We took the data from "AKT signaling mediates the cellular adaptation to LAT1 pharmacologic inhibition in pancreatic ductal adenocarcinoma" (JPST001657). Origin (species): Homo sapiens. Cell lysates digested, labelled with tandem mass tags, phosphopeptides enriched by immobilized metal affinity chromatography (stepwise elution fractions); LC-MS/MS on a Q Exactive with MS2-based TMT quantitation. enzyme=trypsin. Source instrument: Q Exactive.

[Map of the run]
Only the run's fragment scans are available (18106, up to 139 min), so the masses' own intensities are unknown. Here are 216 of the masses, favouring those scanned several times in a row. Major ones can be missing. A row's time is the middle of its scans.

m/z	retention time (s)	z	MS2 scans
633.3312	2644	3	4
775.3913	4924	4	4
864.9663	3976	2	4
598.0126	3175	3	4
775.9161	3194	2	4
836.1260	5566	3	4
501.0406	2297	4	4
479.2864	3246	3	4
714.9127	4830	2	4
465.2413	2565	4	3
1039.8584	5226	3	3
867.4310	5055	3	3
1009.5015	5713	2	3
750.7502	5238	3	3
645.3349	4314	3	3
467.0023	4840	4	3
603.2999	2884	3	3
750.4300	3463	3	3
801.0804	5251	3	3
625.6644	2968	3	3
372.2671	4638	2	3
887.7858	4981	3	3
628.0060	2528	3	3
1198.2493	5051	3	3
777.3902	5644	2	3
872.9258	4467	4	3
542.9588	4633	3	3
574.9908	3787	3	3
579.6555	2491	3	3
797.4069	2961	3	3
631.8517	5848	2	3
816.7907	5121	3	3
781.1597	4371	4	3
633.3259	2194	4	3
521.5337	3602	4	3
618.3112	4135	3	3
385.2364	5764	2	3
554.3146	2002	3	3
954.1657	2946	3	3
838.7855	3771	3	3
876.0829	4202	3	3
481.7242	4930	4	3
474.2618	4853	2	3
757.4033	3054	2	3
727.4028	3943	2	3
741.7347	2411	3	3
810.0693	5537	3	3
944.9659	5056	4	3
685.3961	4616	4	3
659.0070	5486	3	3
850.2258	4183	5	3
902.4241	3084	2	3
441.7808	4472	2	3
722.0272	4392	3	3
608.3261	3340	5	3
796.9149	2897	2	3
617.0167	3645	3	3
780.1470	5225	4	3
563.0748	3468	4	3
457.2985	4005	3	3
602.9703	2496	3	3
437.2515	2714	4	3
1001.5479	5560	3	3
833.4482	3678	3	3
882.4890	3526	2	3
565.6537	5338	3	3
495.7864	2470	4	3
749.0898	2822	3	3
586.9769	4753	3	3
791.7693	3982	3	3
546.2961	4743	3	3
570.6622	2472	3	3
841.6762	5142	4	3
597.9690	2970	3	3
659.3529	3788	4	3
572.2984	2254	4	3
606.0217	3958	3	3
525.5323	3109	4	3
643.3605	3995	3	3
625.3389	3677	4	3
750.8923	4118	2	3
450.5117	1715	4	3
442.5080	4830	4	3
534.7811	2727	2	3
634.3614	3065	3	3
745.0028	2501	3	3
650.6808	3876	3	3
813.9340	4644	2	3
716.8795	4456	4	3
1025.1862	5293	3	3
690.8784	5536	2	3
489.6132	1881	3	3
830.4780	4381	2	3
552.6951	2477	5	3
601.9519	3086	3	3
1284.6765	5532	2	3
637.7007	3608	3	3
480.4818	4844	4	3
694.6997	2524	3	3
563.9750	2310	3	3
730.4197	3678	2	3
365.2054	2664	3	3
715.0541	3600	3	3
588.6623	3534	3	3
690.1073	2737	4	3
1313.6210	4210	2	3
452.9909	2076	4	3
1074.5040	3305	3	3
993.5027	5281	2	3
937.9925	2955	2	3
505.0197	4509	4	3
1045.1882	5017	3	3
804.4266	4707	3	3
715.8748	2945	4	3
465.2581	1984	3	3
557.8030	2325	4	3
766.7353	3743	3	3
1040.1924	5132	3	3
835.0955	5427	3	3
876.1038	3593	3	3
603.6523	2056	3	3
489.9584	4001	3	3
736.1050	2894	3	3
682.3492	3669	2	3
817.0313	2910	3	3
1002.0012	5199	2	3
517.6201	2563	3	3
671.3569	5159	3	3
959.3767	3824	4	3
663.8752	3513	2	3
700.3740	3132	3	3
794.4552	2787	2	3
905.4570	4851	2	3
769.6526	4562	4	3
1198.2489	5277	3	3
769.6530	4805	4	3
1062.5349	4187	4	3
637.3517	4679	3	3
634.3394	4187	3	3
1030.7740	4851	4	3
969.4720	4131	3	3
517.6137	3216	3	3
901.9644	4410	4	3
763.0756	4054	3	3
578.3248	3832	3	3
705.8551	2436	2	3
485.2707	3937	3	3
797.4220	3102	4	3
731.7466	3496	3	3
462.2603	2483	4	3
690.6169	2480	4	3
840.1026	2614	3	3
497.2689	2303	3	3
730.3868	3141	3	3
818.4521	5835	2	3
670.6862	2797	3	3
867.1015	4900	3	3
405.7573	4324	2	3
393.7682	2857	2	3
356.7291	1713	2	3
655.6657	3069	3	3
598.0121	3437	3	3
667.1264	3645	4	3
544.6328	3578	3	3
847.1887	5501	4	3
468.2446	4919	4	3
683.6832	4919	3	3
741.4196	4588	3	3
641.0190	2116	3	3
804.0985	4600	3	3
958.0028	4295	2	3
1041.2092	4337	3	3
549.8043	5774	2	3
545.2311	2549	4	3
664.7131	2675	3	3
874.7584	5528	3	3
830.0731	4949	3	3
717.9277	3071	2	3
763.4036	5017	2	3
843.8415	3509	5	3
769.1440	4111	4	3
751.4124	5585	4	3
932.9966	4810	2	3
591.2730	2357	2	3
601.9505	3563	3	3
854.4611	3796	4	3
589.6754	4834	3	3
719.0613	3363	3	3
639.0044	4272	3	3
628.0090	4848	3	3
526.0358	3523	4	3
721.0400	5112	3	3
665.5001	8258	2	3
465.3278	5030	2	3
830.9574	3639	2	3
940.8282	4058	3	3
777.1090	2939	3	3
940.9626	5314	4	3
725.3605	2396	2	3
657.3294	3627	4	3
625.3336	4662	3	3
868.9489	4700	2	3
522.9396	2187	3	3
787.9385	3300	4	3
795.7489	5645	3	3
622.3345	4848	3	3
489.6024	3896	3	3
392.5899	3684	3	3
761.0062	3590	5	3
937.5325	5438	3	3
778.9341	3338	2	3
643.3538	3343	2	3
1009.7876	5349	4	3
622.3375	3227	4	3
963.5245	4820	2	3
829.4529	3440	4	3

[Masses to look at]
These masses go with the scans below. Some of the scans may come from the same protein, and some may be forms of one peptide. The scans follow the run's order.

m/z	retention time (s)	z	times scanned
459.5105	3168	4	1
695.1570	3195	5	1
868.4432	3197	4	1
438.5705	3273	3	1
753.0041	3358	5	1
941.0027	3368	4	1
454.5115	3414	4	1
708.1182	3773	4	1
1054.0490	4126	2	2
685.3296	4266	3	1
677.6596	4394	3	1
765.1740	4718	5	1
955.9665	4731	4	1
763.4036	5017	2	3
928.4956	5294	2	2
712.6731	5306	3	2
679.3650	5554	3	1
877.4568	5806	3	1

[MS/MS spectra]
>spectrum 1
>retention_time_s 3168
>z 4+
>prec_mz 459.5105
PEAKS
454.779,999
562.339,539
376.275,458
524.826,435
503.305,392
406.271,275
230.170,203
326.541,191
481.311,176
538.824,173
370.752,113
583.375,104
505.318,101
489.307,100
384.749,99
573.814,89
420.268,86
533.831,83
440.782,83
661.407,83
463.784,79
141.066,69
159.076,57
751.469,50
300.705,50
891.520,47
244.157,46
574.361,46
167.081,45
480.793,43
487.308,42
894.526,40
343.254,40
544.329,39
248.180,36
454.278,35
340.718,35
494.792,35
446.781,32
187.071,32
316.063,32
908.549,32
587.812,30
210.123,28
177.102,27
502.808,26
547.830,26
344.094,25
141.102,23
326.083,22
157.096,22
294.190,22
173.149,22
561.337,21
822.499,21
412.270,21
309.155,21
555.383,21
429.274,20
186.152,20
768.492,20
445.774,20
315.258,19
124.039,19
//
Putative peptide: [TMT6plex]-LTRPAAS[Phospho]PAVGEK[TMT6plex] [99%]
Fragment assignments: 157.10 is int VG | 159.08 is int GE-CO | 187.07 is int GE | 230.17 is cleaved tag | 244.16 is y2-H2O++ | 300.71 is b3++ | 315.26 is a1 | 340.72 is b4-NH3++ | 343.25 is b1 | 376.28 is y1 | 384.75 is b5++ | 420.27 is b6++ | 454.78 is b7-H3PO4++ | 487.31 is y2-H2O | 503.31 is b8-H3PO4++ | 505.32 is y2 | 538.82 is b9-H3PO4++ | 544.33 is y3-H2O | 562.34 is y3 | 583.38 is b3-NH3 | 587.81 is b9++ | 661.41 is y4 | 751.47 is b5-NH3 | 768.49 is b5 | 822.50 is b6-NH3 | 908.55 is b7-H3PO4

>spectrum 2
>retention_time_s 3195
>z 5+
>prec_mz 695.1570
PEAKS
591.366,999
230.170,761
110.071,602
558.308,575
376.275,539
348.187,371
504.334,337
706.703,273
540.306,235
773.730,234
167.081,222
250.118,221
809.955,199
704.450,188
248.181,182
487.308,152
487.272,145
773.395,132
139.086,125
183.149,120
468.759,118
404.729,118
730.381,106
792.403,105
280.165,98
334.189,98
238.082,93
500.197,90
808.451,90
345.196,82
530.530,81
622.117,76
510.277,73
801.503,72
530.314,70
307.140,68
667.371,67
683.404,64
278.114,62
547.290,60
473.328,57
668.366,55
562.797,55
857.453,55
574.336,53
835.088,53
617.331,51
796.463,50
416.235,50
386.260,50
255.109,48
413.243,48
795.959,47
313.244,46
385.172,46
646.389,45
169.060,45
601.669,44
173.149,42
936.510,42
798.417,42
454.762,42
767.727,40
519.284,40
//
Putative peptide: [TMT6plex]-DAAAHLQTSHK[TMT6plex]PSAEDAEGQS[Phospho]PLSQK[TMT6plex] as its M+1 isotope [80%]; else [TMT6plex]-DAAAHLQTSHK[TMT6plex]PS[Phospho]AEDAEGQSPLSQK[TMT6plex] as its M+1 isotope [15%]
These differ only in where the modification sits.
Fragment assignments under the best match: 110.07 is H immonium | 230.17 is cleaved tag | 345.20 is b1 | 348.19 is b5++ | 376.28 is y1 | 385.17 is int PSAE | 404.73 is b6++ | 416.24 is b2 | 468.76 is b7++ | 487.27 is b3 | 487.31 is y2-NH3 | 500.20 is int PSAED | 504.33 is y2 | 510.28 is b8-H2O++ | 519.28 is b8++ | 530.31 is a4 | 540.31 is b11+++ | 558.31 is b4 | 562.80 is b9++ | 574.34 is y3-NH3 | 591.37 is y3 | 601.67 is b13+++ | 668.37 is b15+++ | 683.40 is int TSHK[TMT6plex] | 704.45 is y4 | 706.70 is b16+++ | 730.38 is b17+++ | 773.40 is b18+++ | 773.73 is b18+++ isotope | 792.40 is b19+++ | 801.50 is y5 | 808.45 is b6 | 809.96 is b11++ | 835.09 is b20+++ | 936.51 is b7

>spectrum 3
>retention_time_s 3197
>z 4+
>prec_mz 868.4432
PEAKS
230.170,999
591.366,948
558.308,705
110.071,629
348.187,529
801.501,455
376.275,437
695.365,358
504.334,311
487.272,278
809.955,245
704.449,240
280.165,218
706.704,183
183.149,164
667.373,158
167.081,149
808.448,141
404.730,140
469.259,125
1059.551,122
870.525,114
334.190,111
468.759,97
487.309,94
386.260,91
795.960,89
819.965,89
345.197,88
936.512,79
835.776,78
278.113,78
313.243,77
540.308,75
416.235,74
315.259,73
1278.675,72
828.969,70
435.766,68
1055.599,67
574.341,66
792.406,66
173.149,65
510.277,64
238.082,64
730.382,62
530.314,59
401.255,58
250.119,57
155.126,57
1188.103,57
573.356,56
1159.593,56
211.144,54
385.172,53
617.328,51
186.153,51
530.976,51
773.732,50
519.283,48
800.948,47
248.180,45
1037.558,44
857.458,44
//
Putative peptide: [TMT6plex]-DAAAHLQTSHK[TMT6plex]PSAEDAEGQS[Phospho]PLSQK[TMT6plex] [99%]
Fragment assignments: 110.07 is H immonium | 183.15 is int PL-CO | 211.14 is int PL | 230.17 is cleaved tag | 345.20 is b1 | 348.19 is b5++ | 376.28 is y1 | 385.17 is int PSAE | 401.26 is y5++ | 404.73 is b6++ | 416.24 is b2 | 435.77 is y6-H3PO4++ | 468.76 is b7++ | 469.26 is b3-H2O | 487.27 is b3 | 487.31 is y2-NH3 | 504.33 is y2 | 510.28 is b8-H2O++ | 519.28 is b8++ | 530.31 is a4 | 540.31 is b11+++ | 558.31 is b4 | 573.36 is y3-H2O | 574.34 is y3-NH3 | 591.37 is y3 | 667.37 is a5 | 695.37 is b5 | 704.45 is y4 | 706.70 is b16+++ | 730.38 is b17+++ | 792.41 is b19+++ | 800.95 is b11-H2O++ | 801.50 is y5 | 808.45 is b6 | 809.96 is b11++ | 870.53 is y6-H3PO4 | 936.51 is b7 | 1037.56 is b8 | 1055.60 is y8-H3PO4 | 1059.55 is b16++ | 1159.59 is b18++ | 1188.10 is b19++

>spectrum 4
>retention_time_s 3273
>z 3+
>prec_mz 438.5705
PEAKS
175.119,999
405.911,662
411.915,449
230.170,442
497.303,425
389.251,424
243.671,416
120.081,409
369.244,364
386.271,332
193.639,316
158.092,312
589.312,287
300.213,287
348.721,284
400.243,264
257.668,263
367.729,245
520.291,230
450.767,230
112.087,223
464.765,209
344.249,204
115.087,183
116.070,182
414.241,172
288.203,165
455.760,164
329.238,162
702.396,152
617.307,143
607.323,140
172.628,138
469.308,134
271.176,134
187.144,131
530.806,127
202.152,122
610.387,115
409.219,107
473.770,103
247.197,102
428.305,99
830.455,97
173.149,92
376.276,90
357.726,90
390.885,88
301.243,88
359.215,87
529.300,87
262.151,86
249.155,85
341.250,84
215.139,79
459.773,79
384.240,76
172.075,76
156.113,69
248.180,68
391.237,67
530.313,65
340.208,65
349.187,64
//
Putative peptide: [TMT6plex]-RQLS[Phospho]MTLR [99%]
Fragment assignments: 112.09 is R-NH3 immonium | 158.09 is y1-NH3 | 175.12 is y1 | 187.14 is int TL-CO | 193.64 is b1++ | 215.14 is int TL | 230.17 is cleaved tag | 249.16 is b2-NH3++ | 257.67 is b2++ | 271.18 is y2-NH3 | 288.20 is y2 | 348.72 is b4-H3PO4++ | 386.27 is b1 | 389.25 is y3 | 405.91 is p-H3PO4+++ | 414.24 is b5-H3PO4++ | 464.77 is b6-H3PO4++ | 497.30 is b2-NH3 | 520.29 is y4 | 589.31 is y5-H3PO4 | 610.39 is b3-NH3 | 702.40 is y6-H3PO4 | 830.46 is y7-H3PO4

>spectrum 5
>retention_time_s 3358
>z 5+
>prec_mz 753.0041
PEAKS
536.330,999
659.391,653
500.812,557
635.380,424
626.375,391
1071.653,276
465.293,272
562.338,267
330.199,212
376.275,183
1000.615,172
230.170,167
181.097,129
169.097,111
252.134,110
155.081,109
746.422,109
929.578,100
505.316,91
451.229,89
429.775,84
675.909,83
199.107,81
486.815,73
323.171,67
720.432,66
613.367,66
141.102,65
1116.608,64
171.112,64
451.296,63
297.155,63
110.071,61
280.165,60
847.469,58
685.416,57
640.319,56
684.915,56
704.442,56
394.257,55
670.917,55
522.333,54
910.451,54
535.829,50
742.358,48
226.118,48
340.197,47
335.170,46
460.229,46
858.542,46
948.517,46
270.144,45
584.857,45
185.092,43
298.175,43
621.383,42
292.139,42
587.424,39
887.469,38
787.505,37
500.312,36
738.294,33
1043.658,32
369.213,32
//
Putative peptide: [TMT6plex]-K[TMT6plex]AEAAAAPTVAPGPAQPGHVS[Phospho]PTPATTSPGEK[TMT6plex] [60%]; else [TMT6plex]-K[TMT6plex]AEAAAAPTVAPGPAQPGHVSPT[Phospho]PATTSPGEK[TMT6plex] [35%]
These differ only in where the modification sits.
Fragment assignments under the best match: 110.07 is H immonium | 141.10 is int AP-CO | 155.08 is int PG | 169.10 is int AP | 171.11 is int VA | 181.10 is int PT-H2O | 185.09 is int SP | 199.11 is int PT | 226.12 is int QP | 230.17 is cleaved tag | 252.13 is int PGP | 270.14 is int APT | 280.17 is int PTV-H2O | 292.14 is int PGH | 297.16 is int PAQ | 298.18 is int PTV | 323.17 is int APGP | 330.20 is y4++ | 369.21 is int APTV | 376.28 is y1 | 394.26 is b3++ | 429.78 is b4++ | 451.23 is int PGPAQ | 465.29 is b5++ | 500.81 is b6++ | 505.32 is y2 | 536.33 is b7++ | 562.34 is y3 | 584.86 is b8++ | 587.42 is b1 | 626.38 is b9-H2O++ | 635.38 is b9++ | 659.39 is y4 | 675.91 is b10-H2O++ | 684.92 is b10++ | 685.42 is b10++ isotope | 720.43 is b11++ | 742.36 is y20+++ | 746.42 is y5 | 787.51 is b3 | 847.47 is y6 | 858.54 is b4 | 887.47 is y16-H3PO4++ | 929.58 is b5 | 948.52 is y7 | 1000.62 is b6 | 1043.66 is a7 | 1071.65 is b7 | 1116.61 is y9

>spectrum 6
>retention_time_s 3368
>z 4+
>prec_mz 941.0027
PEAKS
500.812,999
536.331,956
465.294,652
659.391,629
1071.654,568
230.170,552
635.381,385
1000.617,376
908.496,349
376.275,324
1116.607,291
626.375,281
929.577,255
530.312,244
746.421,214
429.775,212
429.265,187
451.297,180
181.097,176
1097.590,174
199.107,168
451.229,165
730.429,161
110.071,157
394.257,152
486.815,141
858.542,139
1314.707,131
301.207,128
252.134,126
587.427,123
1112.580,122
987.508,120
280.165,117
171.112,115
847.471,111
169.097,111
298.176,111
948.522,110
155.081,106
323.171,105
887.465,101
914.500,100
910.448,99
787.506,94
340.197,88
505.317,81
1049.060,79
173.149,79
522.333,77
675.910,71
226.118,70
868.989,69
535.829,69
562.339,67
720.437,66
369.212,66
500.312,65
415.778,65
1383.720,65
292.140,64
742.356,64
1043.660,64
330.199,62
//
Putative peptide: [TMT6plex]-K[TMT6plex]AEAAAAPTVAPGPAQPGHVS[Phospho]PTPATTSPGEK[TMT6plex] [95%]
Fragment assignments: 110.07 is H immonium | 155.08 is int PG | 169.10 is int AP | 171.11 is int VA | 181.10 is int PT-H2O | 199.11 is int PT | 226.12 is int QP | 230.17 is cleaved tag | 252.13 is int PGP | 280.17 is int PTV-H2O | 292.14 is int PGH | 298.18 is int PTV | 323.17 is int APGP | 330.20 is y4++ | 369.21 is int APTV | 376.28 is y1 | 394.26 is b3++ | 429.78 is b4++ | 451.23 is int PGPAQ | 465.29 is b5++ | 500.81 is b6++ | 505.32 is y2 | 536.33 is b7++ | 562.34 is y3 | 587.43 is b1 | 626.38 is b9-H2O++ | 635.38 is b9++ | 659.39 is y4 | 675.91 is b10-H2O++ | 720.44 is b11++ | 742.36 is y20+++ | 746.42 is y5 | 787.51 is b3 | 847.47 is y6 | 858.54 is b4 | 887.47 is y16-H3PO4++ | 929.58 is b5 | 948.52 is y7 | 1000.62 is b6 | 1043.66 is a7 | 1071.65 is b7 | 1112.58 is y21-H3PO4++ | 1116.61 is y9 | 1314.71 is y11 | 1383.72 is y12-H3PO4

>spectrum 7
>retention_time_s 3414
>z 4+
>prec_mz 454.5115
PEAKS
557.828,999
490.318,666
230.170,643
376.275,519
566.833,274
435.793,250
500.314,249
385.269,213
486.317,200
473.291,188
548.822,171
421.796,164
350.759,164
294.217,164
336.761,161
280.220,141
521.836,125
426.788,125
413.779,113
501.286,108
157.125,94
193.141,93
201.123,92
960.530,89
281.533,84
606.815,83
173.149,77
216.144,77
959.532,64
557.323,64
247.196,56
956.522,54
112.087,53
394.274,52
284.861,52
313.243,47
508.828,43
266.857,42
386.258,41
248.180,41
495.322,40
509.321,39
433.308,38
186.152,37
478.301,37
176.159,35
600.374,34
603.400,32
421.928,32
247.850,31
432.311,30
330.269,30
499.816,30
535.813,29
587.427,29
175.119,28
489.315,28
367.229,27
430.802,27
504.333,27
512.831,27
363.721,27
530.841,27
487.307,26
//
Putative peptide: [TMT6plex]-K[TMT6plex]IS[Phospho]TEDINK[TMT6plex] [50%]; else [TMT6plex]-K[TMT6plex]IST[Phospho]EDINK[TMT6plex] [50%]
These differ only in where the modification sits.
Fragment assignments under the best match: 230.17 is cleaved tag | 294.22 is b1++ | 350.76 is b2++ | 376.28 is y1 | 385.27 is b3-H3PO4++ | 435.79 is b4-H3PO4++ | 473.29 is y2-NH3 | 490.32 is y2 | 500.31 is b5-H3PO4++ | 557.83 is b6-H3PO4++ | 587.43 is b1 | 603.40 is y3 | 606.82 is b6++

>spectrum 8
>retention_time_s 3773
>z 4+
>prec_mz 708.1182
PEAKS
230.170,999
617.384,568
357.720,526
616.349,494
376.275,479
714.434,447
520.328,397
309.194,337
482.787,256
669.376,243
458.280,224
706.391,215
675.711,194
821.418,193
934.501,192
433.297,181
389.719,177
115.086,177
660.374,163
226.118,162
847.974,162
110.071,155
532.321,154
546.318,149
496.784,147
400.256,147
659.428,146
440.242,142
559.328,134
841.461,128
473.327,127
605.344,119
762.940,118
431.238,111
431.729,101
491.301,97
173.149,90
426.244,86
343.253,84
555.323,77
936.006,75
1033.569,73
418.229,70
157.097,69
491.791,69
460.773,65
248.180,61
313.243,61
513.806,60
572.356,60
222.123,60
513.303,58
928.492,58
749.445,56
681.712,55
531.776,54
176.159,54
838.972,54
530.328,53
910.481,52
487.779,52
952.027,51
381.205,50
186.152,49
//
Putative peptide: [TMT6plex]-LDTGPQSLS[Phospho]GK[TMT6plex]ST[Phospho]PQPPSGK[TMT6plex] [65%]; else [TMT6plex]-LDTGPQSLS[Phospho]GK[TMT6plex]S[Phospho]TPQPPSGK[TMT6plex] [15%]; else [TMT6plex]-LDTGPQSLSGK[TMT6plex]S[Phospho]T[Phospho]PQPPSGK[TMT6plex] [10%]
These differ only in where the modification sits.
Fragment assignments under the best match: 226.12 is int PQ | 230.17 is cleaved tag | 309.19 is y4++ | 343.25 is b1 | 357.72 is y5++ | 376.28 is y1 | 433.30 is y2 | 458.28 is b2 | 520.33 is y3 | 559.33 is b3 | 616.35 is b4 | 617.38 is y4 | 714.43 is y5 | 762.94 is b11-H3PO4++ | 841.46 is b6 | 910.48 is b7-H2O | 928.49 is b7

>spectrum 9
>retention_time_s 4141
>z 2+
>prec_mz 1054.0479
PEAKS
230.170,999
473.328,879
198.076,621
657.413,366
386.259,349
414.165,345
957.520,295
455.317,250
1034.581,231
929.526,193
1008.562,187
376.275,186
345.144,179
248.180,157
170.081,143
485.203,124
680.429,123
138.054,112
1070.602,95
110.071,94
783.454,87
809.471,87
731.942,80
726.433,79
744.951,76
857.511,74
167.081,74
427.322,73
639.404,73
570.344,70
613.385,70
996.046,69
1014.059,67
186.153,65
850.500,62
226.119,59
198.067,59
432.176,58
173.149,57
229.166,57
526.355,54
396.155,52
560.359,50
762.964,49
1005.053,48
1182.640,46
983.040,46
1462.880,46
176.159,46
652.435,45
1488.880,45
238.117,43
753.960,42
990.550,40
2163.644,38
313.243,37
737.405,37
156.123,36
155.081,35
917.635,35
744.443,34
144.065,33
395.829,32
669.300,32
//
Putative peptide: none found

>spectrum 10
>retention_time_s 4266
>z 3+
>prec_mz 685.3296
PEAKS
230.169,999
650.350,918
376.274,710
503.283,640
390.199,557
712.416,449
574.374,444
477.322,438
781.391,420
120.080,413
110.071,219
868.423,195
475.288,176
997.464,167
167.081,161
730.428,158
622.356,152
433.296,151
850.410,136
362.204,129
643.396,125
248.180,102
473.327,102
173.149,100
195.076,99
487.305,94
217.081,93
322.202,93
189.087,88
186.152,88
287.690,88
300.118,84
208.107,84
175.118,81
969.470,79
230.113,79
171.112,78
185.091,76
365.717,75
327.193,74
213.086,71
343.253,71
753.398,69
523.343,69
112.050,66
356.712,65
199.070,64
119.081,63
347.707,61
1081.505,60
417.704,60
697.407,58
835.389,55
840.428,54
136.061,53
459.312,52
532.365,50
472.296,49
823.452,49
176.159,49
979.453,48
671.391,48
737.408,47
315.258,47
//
Putative peptide: [TMT6plex]-C[Carbamidomethyl]IFMSETQSS[Phospho]PTK[TMT6plex] [98%]
Fragment assignments: 120.08 is F immonium | 189.09 is int SE-CO | 199.07 is int SE-H2O | 217.08 is int SE | 230.11 is int TQ | 230.17 is cleaved tag | 287.69 is y3++ | 322.20 is y4-H3PO4++ | 362.20 is a1 | 365.72 is y5-H3PO4++ | 376.27 is y1 | 390.20 is b1 | 459.31 is y2-H2O | 475.29 is a2 | 477.32 is y2 | 503.28 is b2 | 574.37 is y3 | 622.36 is a3 | 643.40 is y4-H3PO4 | 650.35 is b3 | 730.43 is y5-H3PO4 | 753.40 is a4 | 781.39 is b4 | 840.43 is a5 | 850.41 is b5-H2O | 868.42 is b5 | 969.47 is a6 | 979.45 is b6-H2O | 997.46 is b6

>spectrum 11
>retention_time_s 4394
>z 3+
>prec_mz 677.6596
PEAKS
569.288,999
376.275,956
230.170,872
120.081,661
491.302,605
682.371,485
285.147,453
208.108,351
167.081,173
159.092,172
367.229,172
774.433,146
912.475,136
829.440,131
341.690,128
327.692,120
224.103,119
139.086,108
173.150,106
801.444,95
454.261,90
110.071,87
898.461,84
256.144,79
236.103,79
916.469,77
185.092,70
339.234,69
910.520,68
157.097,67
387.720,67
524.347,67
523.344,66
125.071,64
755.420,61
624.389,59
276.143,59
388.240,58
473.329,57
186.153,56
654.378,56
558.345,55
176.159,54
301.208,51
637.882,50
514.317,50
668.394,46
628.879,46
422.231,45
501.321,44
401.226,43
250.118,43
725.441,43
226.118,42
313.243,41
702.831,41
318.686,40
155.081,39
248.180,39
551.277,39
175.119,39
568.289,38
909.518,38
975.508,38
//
Putative peptide: [TMT6plex]-HSDLFSSSS[Phospho]PWDK[TMT6plex] [80%]; else [TMT6plex]-HSDLFSS[Phospho]SSPWDK[TMT6plex] [10%]; else [TMT6plex]-HSDLFSSS[Phospho]SPWDK[TMT6plex] [10%]
These differ only in where the modification sits.
Fragment assignments under the best match: 110.07 is H immonium | 120.08 is F immonium | 159.09 is W immonium | 230.17 is cleaved tag | 276.14 is b3-H2O++ | 285.15 is b3++ | 339.23 is a1 | 341.69 is b4++ | 367.23 is b1 | 376.28 is y1 | 387.72 is y4++ | 422.23 is y5-H3PO4++ | 454.26 is b2 | 491.30 is y2 | 551.28 is b3-H2O | 569.29 is b3 | 654.38 is a4 | 682.37 is b4 | 774.43 is y4 | 801.44 is a5 | 829.44 is b5 | 898.46 is b6-H2O | 916.47 is b6

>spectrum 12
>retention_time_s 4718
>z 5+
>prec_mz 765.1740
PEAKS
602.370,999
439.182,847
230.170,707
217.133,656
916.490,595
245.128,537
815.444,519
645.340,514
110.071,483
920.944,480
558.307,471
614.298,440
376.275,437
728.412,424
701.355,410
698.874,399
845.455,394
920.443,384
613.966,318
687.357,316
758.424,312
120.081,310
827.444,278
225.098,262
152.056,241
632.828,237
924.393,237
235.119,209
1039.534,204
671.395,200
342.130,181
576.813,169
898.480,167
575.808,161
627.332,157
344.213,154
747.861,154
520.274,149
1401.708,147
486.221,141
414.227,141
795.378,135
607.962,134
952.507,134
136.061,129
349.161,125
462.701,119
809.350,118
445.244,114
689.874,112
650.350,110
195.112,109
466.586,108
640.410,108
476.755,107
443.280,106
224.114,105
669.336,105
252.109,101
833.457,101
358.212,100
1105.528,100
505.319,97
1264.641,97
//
Putative peptide: [TMT6plex]-NVDSLSAPHNHPPEDPFGSVPFISHSGS[Phospho]PEK[TMT6plex] as its M+1 isotope [99%]
Fragment assignments: 110.07 is H immonium | 120.08 is F immonium | 195.11 is int PP | 217.13 is int PF-CO | 224.11 is int HN-CO | 225.10 is int SH | 230.17 is cleaved tag | 235.12 is int PH | 245.13 is int PF | 252.11 is int HN | 342.13 is int PED | 344.21 is b1 | 349.16 is int PHN | 358.21 is int PFI | 376.28 is y1 | 439.18 is int PPED | 443.28 is b2 | 445.24 is int PFIS | 476.76 is y7-H3PO4++ | 486.22 is int PHNH | 505.32 is y2 | 520.27 is y8-H3PO4++ | 558.31 is b3 | 575.81 is b9++ | 576.81 is y9-H3PO4++ | 602.37 is y3 | 613.97 is b15+++ | 614.30 is b15+++ isotope | 627.33 is b4-H2O | 632.83 is b10++ | 645.34 is b4 | 650.35 is y10-H3PO4++ | 669.34 is int PFISHS | 671.40 is y4-H3PO4 | 698.87 is y11-H3PO4++ | 701.36 is b11++ | 728.41 is y5-H3PO4 | 747.86 is y11++ | 758.42 is b5 | 815.44 is y6-H3PO4 | 827.44 is b6-H2O | 845.46 is b6 | 898.48 is b7-H2O | 916.49 is b7 | 920.44 is b15++ | 920.94 is b15++ isotope | 952.51 is y7-H3PO4 | 1039.53 is y8-H3PO4 | 1105.53 is b19-H2O++ | 1264.64 is b10 | 1401.71 is b11

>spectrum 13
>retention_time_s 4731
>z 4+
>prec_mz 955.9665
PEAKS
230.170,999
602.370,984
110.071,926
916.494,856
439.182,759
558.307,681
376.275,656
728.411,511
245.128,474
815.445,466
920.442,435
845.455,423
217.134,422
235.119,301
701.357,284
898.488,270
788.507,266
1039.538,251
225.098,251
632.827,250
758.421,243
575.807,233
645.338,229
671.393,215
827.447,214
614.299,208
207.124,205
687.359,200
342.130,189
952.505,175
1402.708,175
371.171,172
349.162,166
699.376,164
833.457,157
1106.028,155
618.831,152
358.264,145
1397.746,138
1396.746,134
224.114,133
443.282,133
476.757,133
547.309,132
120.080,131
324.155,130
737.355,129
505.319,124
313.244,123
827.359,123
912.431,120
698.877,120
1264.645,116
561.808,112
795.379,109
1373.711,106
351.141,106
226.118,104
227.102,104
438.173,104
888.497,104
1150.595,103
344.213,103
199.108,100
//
Putative peptide: [TMT6plex]-NVDSLSAPHNHPPEDPFGSVPFISHSGS[Phospho]PEK[TMT6plex] [99%]
Fragment assignments: 110.07 is H immonium | 120.08 is F immonium | 199.11 is int PE-CO | 207.12 is int PH-CO | 217.13 is int PF-CO | 225.10 is int SH | 227.10 is int PE | 230.17 is cleaved tag | 235.12 is int PH | 245.13 is int PF | 324.16 is int PPE | 342.13 is int PED | 344.21 is b1 | 349.16 is int PHN | 358.26 is y1-H2O | 376.28 is y1 | 439.18 is int PPED | 443.28 is b2 | 476.76 is y7-H3PO4++ | 505.32 is y2 | 558.31 is b3 | 575.81 is b9++ | 602.37 is y3 | 632.83 is b10++ | 645.34 is b4 | 671.39 is y4-H3PO4 | 698.88 is y11-H3PO4++ | 699.38 is y11-H3PO4++ isotope | 701.36 is b11++ | 728.41 is y5-H3PO4 | 758.42 is b5 | 815.45 is y6-H3PO4 | 827.45 is b6-H2O | 845.46 is b6 | 888.50 is a7 | 898.49 is b7-H2O | 916.49 is b7 | 920.44 is b15++ | 952.51 is y7-H3PO4 | 1039.54 is y8-H3PO4 | 1106.03 is b19-NH3++ | 1150.60 is b9 | 1264.65 is b10 | 1396.75 is y11-H3PO4 | 1397.75 is y11-H3PO4 isotope

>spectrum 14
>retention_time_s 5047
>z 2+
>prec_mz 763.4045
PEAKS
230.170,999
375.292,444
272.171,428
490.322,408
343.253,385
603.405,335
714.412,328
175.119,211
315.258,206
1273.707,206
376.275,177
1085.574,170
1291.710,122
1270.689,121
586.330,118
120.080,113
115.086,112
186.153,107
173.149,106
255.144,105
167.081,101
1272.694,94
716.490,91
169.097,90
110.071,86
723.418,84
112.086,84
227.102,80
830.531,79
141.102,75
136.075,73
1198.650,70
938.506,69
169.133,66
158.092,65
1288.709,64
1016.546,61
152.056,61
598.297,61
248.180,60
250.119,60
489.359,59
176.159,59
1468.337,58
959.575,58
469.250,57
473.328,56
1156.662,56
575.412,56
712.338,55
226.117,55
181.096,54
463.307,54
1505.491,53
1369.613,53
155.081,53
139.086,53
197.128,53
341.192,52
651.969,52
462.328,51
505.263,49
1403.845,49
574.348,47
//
Putative peptide: [TMT6plex]-LFLINEQS[Phospho]PR [99%]
Fragment assignments: 112.09 is R-NH3 immonium | 120.08 is F immonium | 158.09 is y1-NH3 | 175.12 is y1 | 230.17 is cleaved tag | 255.14 is y2-NH3 | 272.17 is y2 | 315.26 is a1 | 341.19 is y3-H3PO4 | 343.25 is b1 | 462.33 is a2 | 469.25 is y4-H3PO4 | 490.32 is b2 | 575.41 is a3 | 598.30 is y5-H3PO4 | 603.41 is b3 | 712.34 is y6-H3PO4 | 714.41 is p-H3PO4++ | 716.49 is b4 | 830.53 is b5 | 938.51 is y8-H3PO4 | 959.58 is b6 | 1085.57 is y9-H3PO4 | 1156.66 is b8-H3PO4

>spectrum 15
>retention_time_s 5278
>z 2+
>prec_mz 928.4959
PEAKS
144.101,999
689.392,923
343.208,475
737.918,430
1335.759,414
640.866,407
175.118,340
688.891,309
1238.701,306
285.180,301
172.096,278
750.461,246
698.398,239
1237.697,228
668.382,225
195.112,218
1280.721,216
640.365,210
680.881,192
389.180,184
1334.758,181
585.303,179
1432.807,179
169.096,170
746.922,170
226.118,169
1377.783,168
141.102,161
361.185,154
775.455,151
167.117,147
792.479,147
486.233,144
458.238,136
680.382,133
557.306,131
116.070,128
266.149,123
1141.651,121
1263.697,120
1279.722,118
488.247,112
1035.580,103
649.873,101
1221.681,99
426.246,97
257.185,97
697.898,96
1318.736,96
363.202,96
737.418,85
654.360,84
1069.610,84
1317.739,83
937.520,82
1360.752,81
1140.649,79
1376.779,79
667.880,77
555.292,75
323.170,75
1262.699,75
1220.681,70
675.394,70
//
Putative peptide: no reliable match

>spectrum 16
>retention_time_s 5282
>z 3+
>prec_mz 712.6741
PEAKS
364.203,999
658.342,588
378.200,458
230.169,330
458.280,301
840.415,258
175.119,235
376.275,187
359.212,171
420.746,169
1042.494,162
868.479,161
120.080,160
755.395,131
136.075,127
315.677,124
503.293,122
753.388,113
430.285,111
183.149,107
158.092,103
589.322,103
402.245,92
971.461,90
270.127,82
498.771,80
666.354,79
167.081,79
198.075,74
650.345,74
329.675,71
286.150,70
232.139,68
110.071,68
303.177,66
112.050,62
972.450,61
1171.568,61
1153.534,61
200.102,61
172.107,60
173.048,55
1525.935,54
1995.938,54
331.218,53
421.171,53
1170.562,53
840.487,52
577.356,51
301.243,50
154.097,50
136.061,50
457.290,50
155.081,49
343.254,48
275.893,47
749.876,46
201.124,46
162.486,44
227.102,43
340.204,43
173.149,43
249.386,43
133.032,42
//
Putative peptide: [TMT6plex]-EVMS[Phospho]PLQAMSSYTVAGR [99%]
Fragment assignments: 136.08 is Y immonium | 158.09 is y1-NH3 | 172.11 is int QA-CO | 175.12 is y1 | 200.10 is int QA | 201.12 is int TV | 230.17 is cleaved tag | 232.14 is y2 | 286.15 is y3-NH3 | 303.18 is y3 | 331.22 is a1 | 359.21 is b1 | 402.25 is y4 | 430.29 is a2 | 458.28 is b2 | 503.29 is y5 | 589.32 is b3 | 658.34 is b4-H3PO4 | 666.35 is y6 | 753.39 is y7 | 755.40 is b5-H3PO4 | 840.42 is y8 | 868.48 is b6-H3PO4 | 971.46 is y9 | 1042.49 is y10 | 1153.53 is y11-NH3 | 1170.56 is y11 | 1171.57 is y11 isotope

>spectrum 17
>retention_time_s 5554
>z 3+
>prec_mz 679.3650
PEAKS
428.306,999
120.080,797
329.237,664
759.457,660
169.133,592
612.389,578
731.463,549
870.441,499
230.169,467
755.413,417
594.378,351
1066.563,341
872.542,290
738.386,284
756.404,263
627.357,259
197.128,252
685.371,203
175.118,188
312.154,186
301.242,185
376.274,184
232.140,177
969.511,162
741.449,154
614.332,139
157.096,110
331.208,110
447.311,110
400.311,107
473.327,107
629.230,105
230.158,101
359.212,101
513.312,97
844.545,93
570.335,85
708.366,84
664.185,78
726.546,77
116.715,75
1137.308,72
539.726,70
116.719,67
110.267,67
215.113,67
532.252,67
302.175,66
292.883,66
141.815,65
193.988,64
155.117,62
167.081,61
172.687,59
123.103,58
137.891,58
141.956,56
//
Putative peptide: [TMT6plex]-VVPSFLPVDQGGS[Phospho]LVGR [99%]
Fragment assignments: 120.08 is F immonium | 157.10 is int VG | 169.13 is int VP-CO | 175.12 is y1 | 197.13 is int VP | 215.11 is y2-NH3 | 230.17 is cleaved tag | 232.14 is y2 | 301.24 is a1 | 312.15 is int PVD | 329.24 is b1 | 331.21 is y3 | 400.31 is a2 | 428.31 is b2 | 513.31 is y5-H3PO4 | 570.34 is y6-H3PO4 | 594.38 is b4-H2O | 612.39 is b4 | 627.36 is y7-H3PO4 | 731.46 is a5 | 741.45 is b5-H2O | 755.41 is y8-H3PO4 | 759.46 is b5 | 844.55 is a6 | 870.44 is y9-H3PO4 | 872.54 is b6 | 969.51 is y10-H3PO4 | 1066.56 is y11-H3PO4

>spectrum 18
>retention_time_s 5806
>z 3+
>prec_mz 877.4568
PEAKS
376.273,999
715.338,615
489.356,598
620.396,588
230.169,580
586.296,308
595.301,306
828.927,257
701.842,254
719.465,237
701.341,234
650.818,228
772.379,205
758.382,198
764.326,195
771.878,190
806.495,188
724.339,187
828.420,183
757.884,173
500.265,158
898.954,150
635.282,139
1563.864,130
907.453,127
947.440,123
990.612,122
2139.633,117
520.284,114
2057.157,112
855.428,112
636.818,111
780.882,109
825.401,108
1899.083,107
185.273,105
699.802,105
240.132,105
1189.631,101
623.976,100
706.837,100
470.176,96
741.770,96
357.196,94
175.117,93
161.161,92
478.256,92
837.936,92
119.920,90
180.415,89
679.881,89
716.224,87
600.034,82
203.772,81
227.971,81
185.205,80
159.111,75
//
Putative peptide: [TMT6plex]-S[Phospho]NSGRELTDEEILASVMIK[TMT6plex] [55%]; else [TMT6plex]-SNS[Phospho]GRELTDEEILASVMIK[TMT6plex] [40%]
These differ only in where the modification sits.
Fragment assignments under the best match: 230.17 is cleaved tag | 357.20 is b5-H3PO4++ | 376.27 is y1 | 478.26 is b7-H3PO4++ | 489.36 is y2 | 500.27 is b3-H3PO4 | 586.30 is b9-H3PO4++ | 620.40 is y3 | 635.28 is b9++ | 650.82 is b10-H3PO4++ | 699.80 is b10++ | 715.34 is b11-H3PO4++ | 719.47 is y4 | 764.33 is b11++ | 771.88 is b12-H3PO4++ | 772.38 is b12-H3PO4++ isotope | 806.50 is y5 | 828.42 is b13-H3PO4++ | 828.93 is b13-H3PO4++ isotope | 907.45 is b15-H3PO4++ | 947.44 is b15-H2O++ | 990.61 is y7

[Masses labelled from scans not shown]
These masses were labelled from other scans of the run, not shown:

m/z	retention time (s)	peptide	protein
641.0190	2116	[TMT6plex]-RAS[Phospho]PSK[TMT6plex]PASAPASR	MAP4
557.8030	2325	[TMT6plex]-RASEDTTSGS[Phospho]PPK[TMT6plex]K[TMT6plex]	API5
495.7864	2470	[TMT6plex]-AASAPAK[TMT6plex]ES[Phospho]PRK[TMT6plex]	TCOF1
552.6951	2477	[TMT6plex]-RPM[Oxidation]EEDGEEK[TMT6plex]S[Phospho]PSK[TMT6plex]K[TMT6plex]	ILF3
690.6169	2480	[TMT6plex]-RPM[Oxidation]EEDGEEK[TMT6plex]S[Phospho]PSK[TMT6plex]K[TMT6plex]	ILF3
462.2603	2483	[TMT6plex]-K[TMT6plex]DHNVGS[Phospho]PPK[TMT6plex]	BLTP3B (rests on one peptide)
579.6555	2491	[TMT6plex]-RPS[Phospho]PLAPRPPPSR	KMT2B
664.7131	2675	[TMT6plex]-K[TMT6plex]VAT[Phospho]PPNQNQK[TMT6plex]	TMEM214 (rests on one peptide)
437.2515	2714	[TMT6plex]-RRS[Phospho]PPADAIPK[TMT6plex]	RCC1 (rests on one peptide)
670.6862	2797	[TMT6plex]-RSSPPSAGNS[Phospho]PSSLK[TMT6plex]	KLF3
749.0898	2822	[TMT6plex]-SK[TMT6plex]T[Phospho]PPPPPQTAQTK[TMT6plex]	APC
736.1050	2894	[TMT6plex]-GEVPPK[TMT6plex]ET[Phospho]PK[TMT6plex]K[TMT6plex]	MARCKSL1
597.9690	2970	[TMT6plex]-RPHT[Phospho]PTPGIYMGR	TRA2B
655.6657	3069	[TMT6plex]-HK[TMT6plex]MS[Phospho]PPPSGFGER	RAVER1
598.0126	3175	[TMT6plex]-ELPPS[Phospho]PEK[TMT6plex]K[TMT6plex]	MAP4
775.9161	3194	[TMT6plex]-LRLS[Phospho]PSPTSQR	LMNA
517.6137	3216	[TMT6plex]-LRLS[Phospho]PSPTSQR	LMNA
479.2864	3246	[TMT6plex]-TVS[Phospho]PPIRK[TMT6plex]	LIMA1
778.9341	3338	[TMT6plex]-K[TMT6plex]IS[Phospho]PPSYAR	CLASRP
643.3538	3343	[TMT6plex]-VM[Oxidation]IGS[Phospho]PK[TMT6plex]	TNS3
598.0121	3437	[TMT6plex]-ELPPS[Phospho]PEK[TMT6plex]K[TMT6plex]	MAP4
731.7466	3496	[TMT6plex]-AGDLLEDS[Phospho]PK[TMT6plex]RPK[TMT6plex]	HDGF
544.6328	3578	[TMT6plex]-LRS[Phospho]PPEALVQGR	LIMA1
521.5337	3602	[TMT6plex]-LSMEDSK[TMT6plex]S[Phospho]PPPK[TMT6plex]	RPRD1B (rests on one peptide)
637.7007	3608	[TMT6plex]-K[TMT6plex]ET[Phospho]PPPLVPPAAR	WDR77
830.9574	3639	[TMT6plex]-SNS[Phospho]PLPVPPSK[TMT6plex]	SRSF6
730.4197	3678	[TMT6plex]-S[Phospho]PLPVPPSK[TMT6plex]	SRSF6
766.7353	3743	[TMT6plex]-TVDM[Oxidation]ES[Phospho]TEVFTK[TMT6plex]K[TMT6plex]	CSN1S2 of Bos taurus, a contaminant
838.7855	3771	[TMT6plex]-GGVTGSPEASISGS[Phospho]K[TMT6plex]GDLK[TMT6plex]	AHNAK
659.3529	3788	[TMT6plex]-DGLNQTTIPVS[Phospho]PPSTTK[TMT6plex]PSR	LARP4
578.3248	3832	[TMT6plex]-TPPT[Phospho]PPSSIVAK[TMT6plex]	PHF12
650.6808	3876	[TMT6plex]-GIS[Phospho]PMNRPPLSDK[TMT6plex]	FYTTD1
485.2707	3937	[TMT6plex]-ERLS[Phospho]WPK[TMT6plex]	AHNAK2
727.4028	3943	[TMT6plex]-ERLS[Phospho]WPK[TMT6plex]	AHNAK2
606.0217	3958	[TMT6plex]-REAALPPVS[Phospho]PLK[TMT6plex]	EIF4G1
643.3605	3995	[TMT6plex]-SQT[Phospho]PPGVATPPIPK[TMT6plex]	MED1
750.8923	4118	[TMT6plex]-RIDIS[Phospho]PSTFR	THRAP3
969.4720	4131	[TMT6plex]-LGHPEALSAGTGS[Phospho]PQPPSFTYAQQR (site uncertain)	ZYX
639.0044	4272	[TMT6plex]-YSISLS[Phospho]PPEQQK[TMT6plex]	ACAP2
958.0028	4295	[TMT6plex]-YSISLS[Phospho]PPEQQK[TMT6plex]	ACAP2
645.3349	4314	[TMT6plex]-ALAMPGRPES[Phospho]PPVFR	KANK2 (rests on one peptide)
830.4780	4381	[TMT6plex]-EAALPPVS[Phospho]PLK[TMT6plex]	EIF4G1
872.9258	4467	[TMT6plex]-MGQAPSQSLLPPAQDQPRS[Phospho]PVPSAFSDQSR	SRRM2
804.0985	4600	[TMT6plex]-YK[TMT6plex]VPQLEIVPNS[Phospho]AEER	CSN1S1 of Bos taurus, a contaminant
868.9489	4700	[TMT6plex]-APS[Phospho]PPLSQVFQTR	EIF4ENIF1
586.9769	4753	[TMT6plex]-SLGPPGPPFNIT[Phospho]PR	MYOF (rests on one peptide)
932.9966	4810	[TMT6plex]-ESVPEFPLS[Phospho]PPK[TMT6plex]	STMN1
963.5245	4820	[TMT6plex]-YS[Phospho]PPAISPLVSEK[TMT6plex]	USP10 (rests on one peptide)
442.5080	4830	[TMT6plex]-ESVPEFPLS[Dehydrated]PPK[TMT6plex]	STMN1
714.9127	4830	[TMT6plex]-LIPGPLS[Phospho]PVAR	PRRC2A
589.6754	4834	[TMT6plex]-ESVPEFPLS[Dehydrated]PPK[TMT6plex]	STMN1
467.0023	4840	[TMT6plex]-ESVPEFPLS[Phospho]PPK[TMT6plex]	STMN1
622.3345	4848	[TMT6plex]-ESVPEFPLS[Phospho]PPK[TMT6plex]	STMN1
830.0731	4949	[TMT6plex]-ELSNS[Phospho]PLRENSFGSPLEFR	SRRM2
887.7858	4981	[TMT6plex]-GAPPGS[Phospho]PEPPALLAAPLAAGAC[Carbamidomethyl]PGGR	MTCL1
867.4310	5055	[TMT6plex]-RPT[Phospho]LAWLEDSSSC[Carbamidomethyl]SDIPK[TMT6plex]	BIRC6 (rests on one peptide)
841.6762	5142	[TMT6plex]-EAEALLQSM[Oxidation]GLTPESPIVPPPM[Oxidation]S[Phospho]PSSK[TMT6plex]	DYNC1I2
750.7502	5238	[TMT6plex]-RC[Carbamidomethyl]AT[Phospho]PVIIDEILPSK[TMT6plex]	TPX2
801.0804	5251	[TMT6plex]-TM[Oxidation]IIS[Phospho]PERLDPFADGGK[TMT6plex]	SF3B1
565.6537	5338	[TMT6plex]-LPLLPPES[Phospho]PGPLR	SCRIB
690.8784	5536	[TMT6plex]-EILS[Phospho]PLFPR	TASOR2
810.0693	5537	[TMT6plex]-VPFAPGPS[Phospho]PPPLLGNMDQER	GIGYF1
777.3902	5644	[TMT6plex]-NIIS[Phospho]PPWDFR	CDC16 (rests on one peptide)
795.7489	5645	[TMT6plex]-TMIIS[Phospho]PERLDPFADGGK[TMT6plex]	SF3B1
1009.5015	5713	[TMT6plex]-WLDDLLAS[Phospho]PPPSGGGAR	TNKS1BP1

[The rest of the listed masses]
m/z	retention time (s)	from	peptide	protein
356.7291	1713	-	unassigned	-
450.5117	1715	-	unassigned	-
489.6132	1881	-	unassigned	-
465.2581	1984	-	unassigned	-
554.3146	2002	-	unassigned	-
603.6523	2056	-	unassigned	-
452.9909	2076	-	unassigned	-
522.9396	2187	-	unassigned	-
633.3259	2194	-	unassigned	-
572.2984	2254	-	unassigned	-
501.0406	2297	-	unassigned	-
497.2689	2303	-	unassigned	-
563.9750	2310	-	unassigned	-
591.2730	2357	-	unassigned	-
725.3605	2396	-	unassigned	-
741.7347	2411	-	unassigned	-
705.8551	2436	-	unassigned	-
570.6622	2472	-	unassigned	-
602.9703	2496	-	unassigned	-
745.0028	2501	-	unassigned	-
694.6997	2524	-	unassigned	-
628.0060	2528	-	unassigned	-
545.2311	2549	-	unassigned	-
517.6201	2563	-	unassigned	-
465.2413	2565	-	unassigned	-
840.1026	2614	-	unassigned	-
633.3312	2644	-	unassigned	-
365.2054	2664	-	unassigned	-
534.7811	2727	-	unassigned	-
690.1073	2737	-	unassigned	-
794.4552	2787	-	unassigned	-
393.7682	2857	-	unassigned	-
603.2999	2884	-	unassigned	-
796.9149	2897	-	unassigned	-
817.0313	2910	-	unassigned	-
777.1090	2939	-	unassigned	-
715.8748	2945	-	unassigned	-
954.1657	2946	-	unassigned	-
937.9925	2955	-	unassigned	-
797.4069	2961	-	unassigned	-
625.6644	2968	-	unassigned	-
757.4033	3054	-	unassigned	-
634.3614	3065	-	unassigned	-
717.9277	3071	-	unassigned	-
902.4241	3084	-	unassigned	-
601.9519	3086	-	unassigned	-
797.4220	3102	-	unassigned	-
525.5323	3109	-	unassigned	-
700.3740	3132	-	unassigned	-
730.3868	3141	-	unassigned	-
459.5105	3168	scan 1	[TMT6plex]-LTRPAAS[Phospho]PAVGEK[TMT6plex]	CLASRP
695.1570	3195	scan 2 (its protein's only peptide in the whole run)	[TMT6plex]-DAAAHLQTSHK[TMT6plex]PSAEDAEGQS[Phospho]PLSQK[TMT6plex] as its M+1 isotope (site uncertain)	NRBF2 (rests on one peptide)
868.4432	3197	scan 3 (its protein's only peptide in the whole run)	[TMT6plex]-DAAAHLQTSHK[TMT6plex]PSAEDAEGQS[Phospho]PLSQK[TMT6plex]	NRBF2 (rests on one peptide)
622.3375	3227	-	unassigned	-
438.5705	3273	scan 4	[TMT6plex]-RQLS[Phospho]MTLR	CDK16
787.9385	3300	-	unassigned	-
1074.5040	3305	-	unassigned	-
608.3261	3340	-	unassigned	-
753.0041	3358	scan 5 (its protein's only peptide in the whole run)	[TMT6plex]-K[TMT6plex]AEAAAAPTVAPGPAQPGHVS[Phospho]PTPATTSPGEK[TMT6plex] (site uncertain)	NUMBL (rests on one peptide)
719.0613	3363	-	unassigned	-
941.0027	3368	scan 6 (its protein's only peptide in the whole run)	[TMT6plex]-K[TMT6plex]AEAAAAPTVAPGPAQPGHVS[Phospho]PTPATTSPGEK[TMT6plex]	NUMBL (rests on one peptide)
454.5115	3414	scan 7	[TMT6plex]-K[TMT6plex]IS[Phospho]TEDINK[TMT6plex] (site uncertain)	CDK16
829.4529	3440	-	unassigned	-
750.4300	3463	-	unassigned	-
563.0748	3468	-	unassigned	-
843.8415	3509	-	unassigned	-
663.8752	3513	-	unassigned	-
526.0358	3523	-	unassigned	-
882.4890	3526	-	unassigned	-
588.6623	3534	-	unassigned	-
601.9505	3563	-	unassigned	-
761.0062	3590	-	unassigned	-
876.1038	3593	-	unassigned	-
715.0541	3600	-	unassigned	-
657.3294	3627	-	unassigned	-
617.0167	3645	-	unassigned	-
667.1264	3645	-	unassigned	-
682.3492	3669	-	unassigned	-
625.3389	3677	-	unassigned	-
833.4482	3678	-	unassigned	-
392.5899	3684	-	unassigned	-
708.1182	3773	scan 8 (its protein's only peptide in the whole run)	[TMT6plex]-LDTGPQSLS[Phospho]GK[TMT6plex]ST[Phospho]PQPPSGK[TMT6plex] (site uncertain)	GTF2F1 (rests on one peptide)
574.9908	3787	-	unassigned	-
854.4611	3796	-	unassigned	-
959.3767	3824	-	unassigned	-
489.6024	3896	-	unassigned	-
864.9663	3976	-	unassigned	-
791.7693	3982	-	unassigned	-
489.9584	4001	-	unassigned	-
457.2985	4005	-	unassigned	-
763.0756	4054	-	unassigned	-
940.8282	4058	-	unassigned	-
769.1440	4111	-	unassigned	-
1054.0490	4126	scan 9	unassigned	-
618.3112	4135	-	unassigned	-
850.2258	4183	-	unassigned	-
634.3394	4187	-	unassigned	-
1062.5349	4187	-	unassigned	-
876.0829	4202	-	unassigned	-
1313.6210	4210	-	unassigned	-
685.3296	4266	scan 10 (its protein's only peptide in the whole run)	[TMT6plex]-C[Carbamidomethyl]IFMSETQSS[Phospho]PTK[TMT6plex]	PIAS2 (rests on one peptide)
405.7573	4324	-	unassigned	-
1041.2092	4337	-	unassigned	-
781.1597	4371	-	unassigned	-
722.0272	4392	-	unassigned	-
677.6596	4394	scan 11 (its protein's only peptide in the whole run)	[TMT6plex]-HSDLFSSSS[Phospho]PWDK[TMT6plex] (site uncertain)	WASHC2A (or a close relative) (rests on one peptide)
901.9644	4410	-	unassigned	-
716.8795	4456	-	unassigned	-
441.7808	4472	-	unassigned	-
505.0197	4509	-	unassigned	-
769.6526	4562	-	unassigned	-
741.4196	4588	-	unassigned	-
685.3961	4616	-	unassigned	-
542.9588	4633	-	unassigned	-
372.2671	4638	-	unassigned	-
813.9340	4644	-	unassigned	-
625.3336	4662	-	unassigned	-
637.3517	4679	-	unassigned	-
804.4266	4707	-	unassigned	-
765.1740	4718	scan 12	[TMT6plex]-NVDSLSAPHNHPPEDPFGSVPFISHSGS[Phospho]PEK[TMT6plex] as its M+1 isotope	BMP2K
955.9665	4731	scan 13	[TMT6plex]-NVDSLSAPHNHPPEDPFGSVPFISHSGS[Phospho]PEK[TMT6plex]	BMP2K
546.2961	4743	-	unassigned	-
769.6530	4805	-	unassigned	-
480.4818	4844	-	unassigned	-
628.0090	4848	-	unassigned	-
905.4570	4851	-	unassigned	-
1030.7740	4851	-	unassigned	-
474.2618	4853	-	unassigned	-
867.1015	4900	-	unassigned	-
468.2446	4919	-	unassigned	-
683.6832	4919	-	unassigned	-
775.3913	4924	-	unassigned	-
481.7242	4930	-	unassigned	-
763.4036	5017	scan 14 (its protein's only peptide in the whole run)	[TMT6plex]-LFLINEQS[Phospho]PR	NEPRO (rests on one peptide)
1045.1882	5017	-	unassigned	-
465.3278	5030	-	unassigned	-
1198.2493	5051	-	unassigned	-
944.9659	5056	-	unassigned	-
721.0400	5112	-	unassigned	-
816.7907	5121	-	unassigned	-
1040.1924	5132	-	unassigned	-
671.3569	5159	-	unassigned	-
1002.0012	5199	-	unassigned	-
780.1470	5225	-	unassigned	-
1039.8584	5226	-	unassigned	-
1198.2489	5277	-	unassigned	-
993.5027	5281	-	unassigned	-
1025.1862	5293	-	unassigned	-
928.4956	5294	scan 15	unassigned	-
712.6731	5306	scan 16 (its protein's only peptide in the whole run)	[TMT6plex]-EVMS[Phospho]PLQAMSSYTVAGR	NLN (rests on one peptide)
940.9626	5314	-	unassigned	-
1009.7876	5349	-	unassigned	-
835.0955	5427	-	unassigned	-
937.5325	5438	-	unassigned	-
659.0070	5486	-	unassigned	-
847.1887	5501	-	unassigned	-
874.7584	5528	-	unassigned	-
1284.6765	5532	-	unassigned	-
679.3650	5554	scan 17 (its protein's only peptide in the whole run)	[TMT6plex]-VVPSFLPVDQGGS[Phospho]LVGR	DSG2 (rests on one peptide)
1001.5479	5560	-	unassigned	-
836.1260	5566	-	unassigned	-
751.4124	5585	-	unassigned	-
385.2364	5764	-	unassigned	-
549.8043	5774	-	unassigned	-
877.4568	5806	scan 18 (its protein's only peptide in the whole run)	[TMT6plex]-S[Phospho]NSGRELTDEEILASVMIK[TMT6plex] (site uncertain)	WDR44 (rests on one peptide)
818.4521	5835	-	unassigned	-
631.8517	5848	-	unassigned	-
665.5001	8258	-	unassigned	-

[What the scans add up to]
- Scans 4 and 7: 2 peptides of Cyclin-dependent kinase 16 (CDK16, Q00536). These scans cover residues 9-16 and 108-116 of its 496 residues.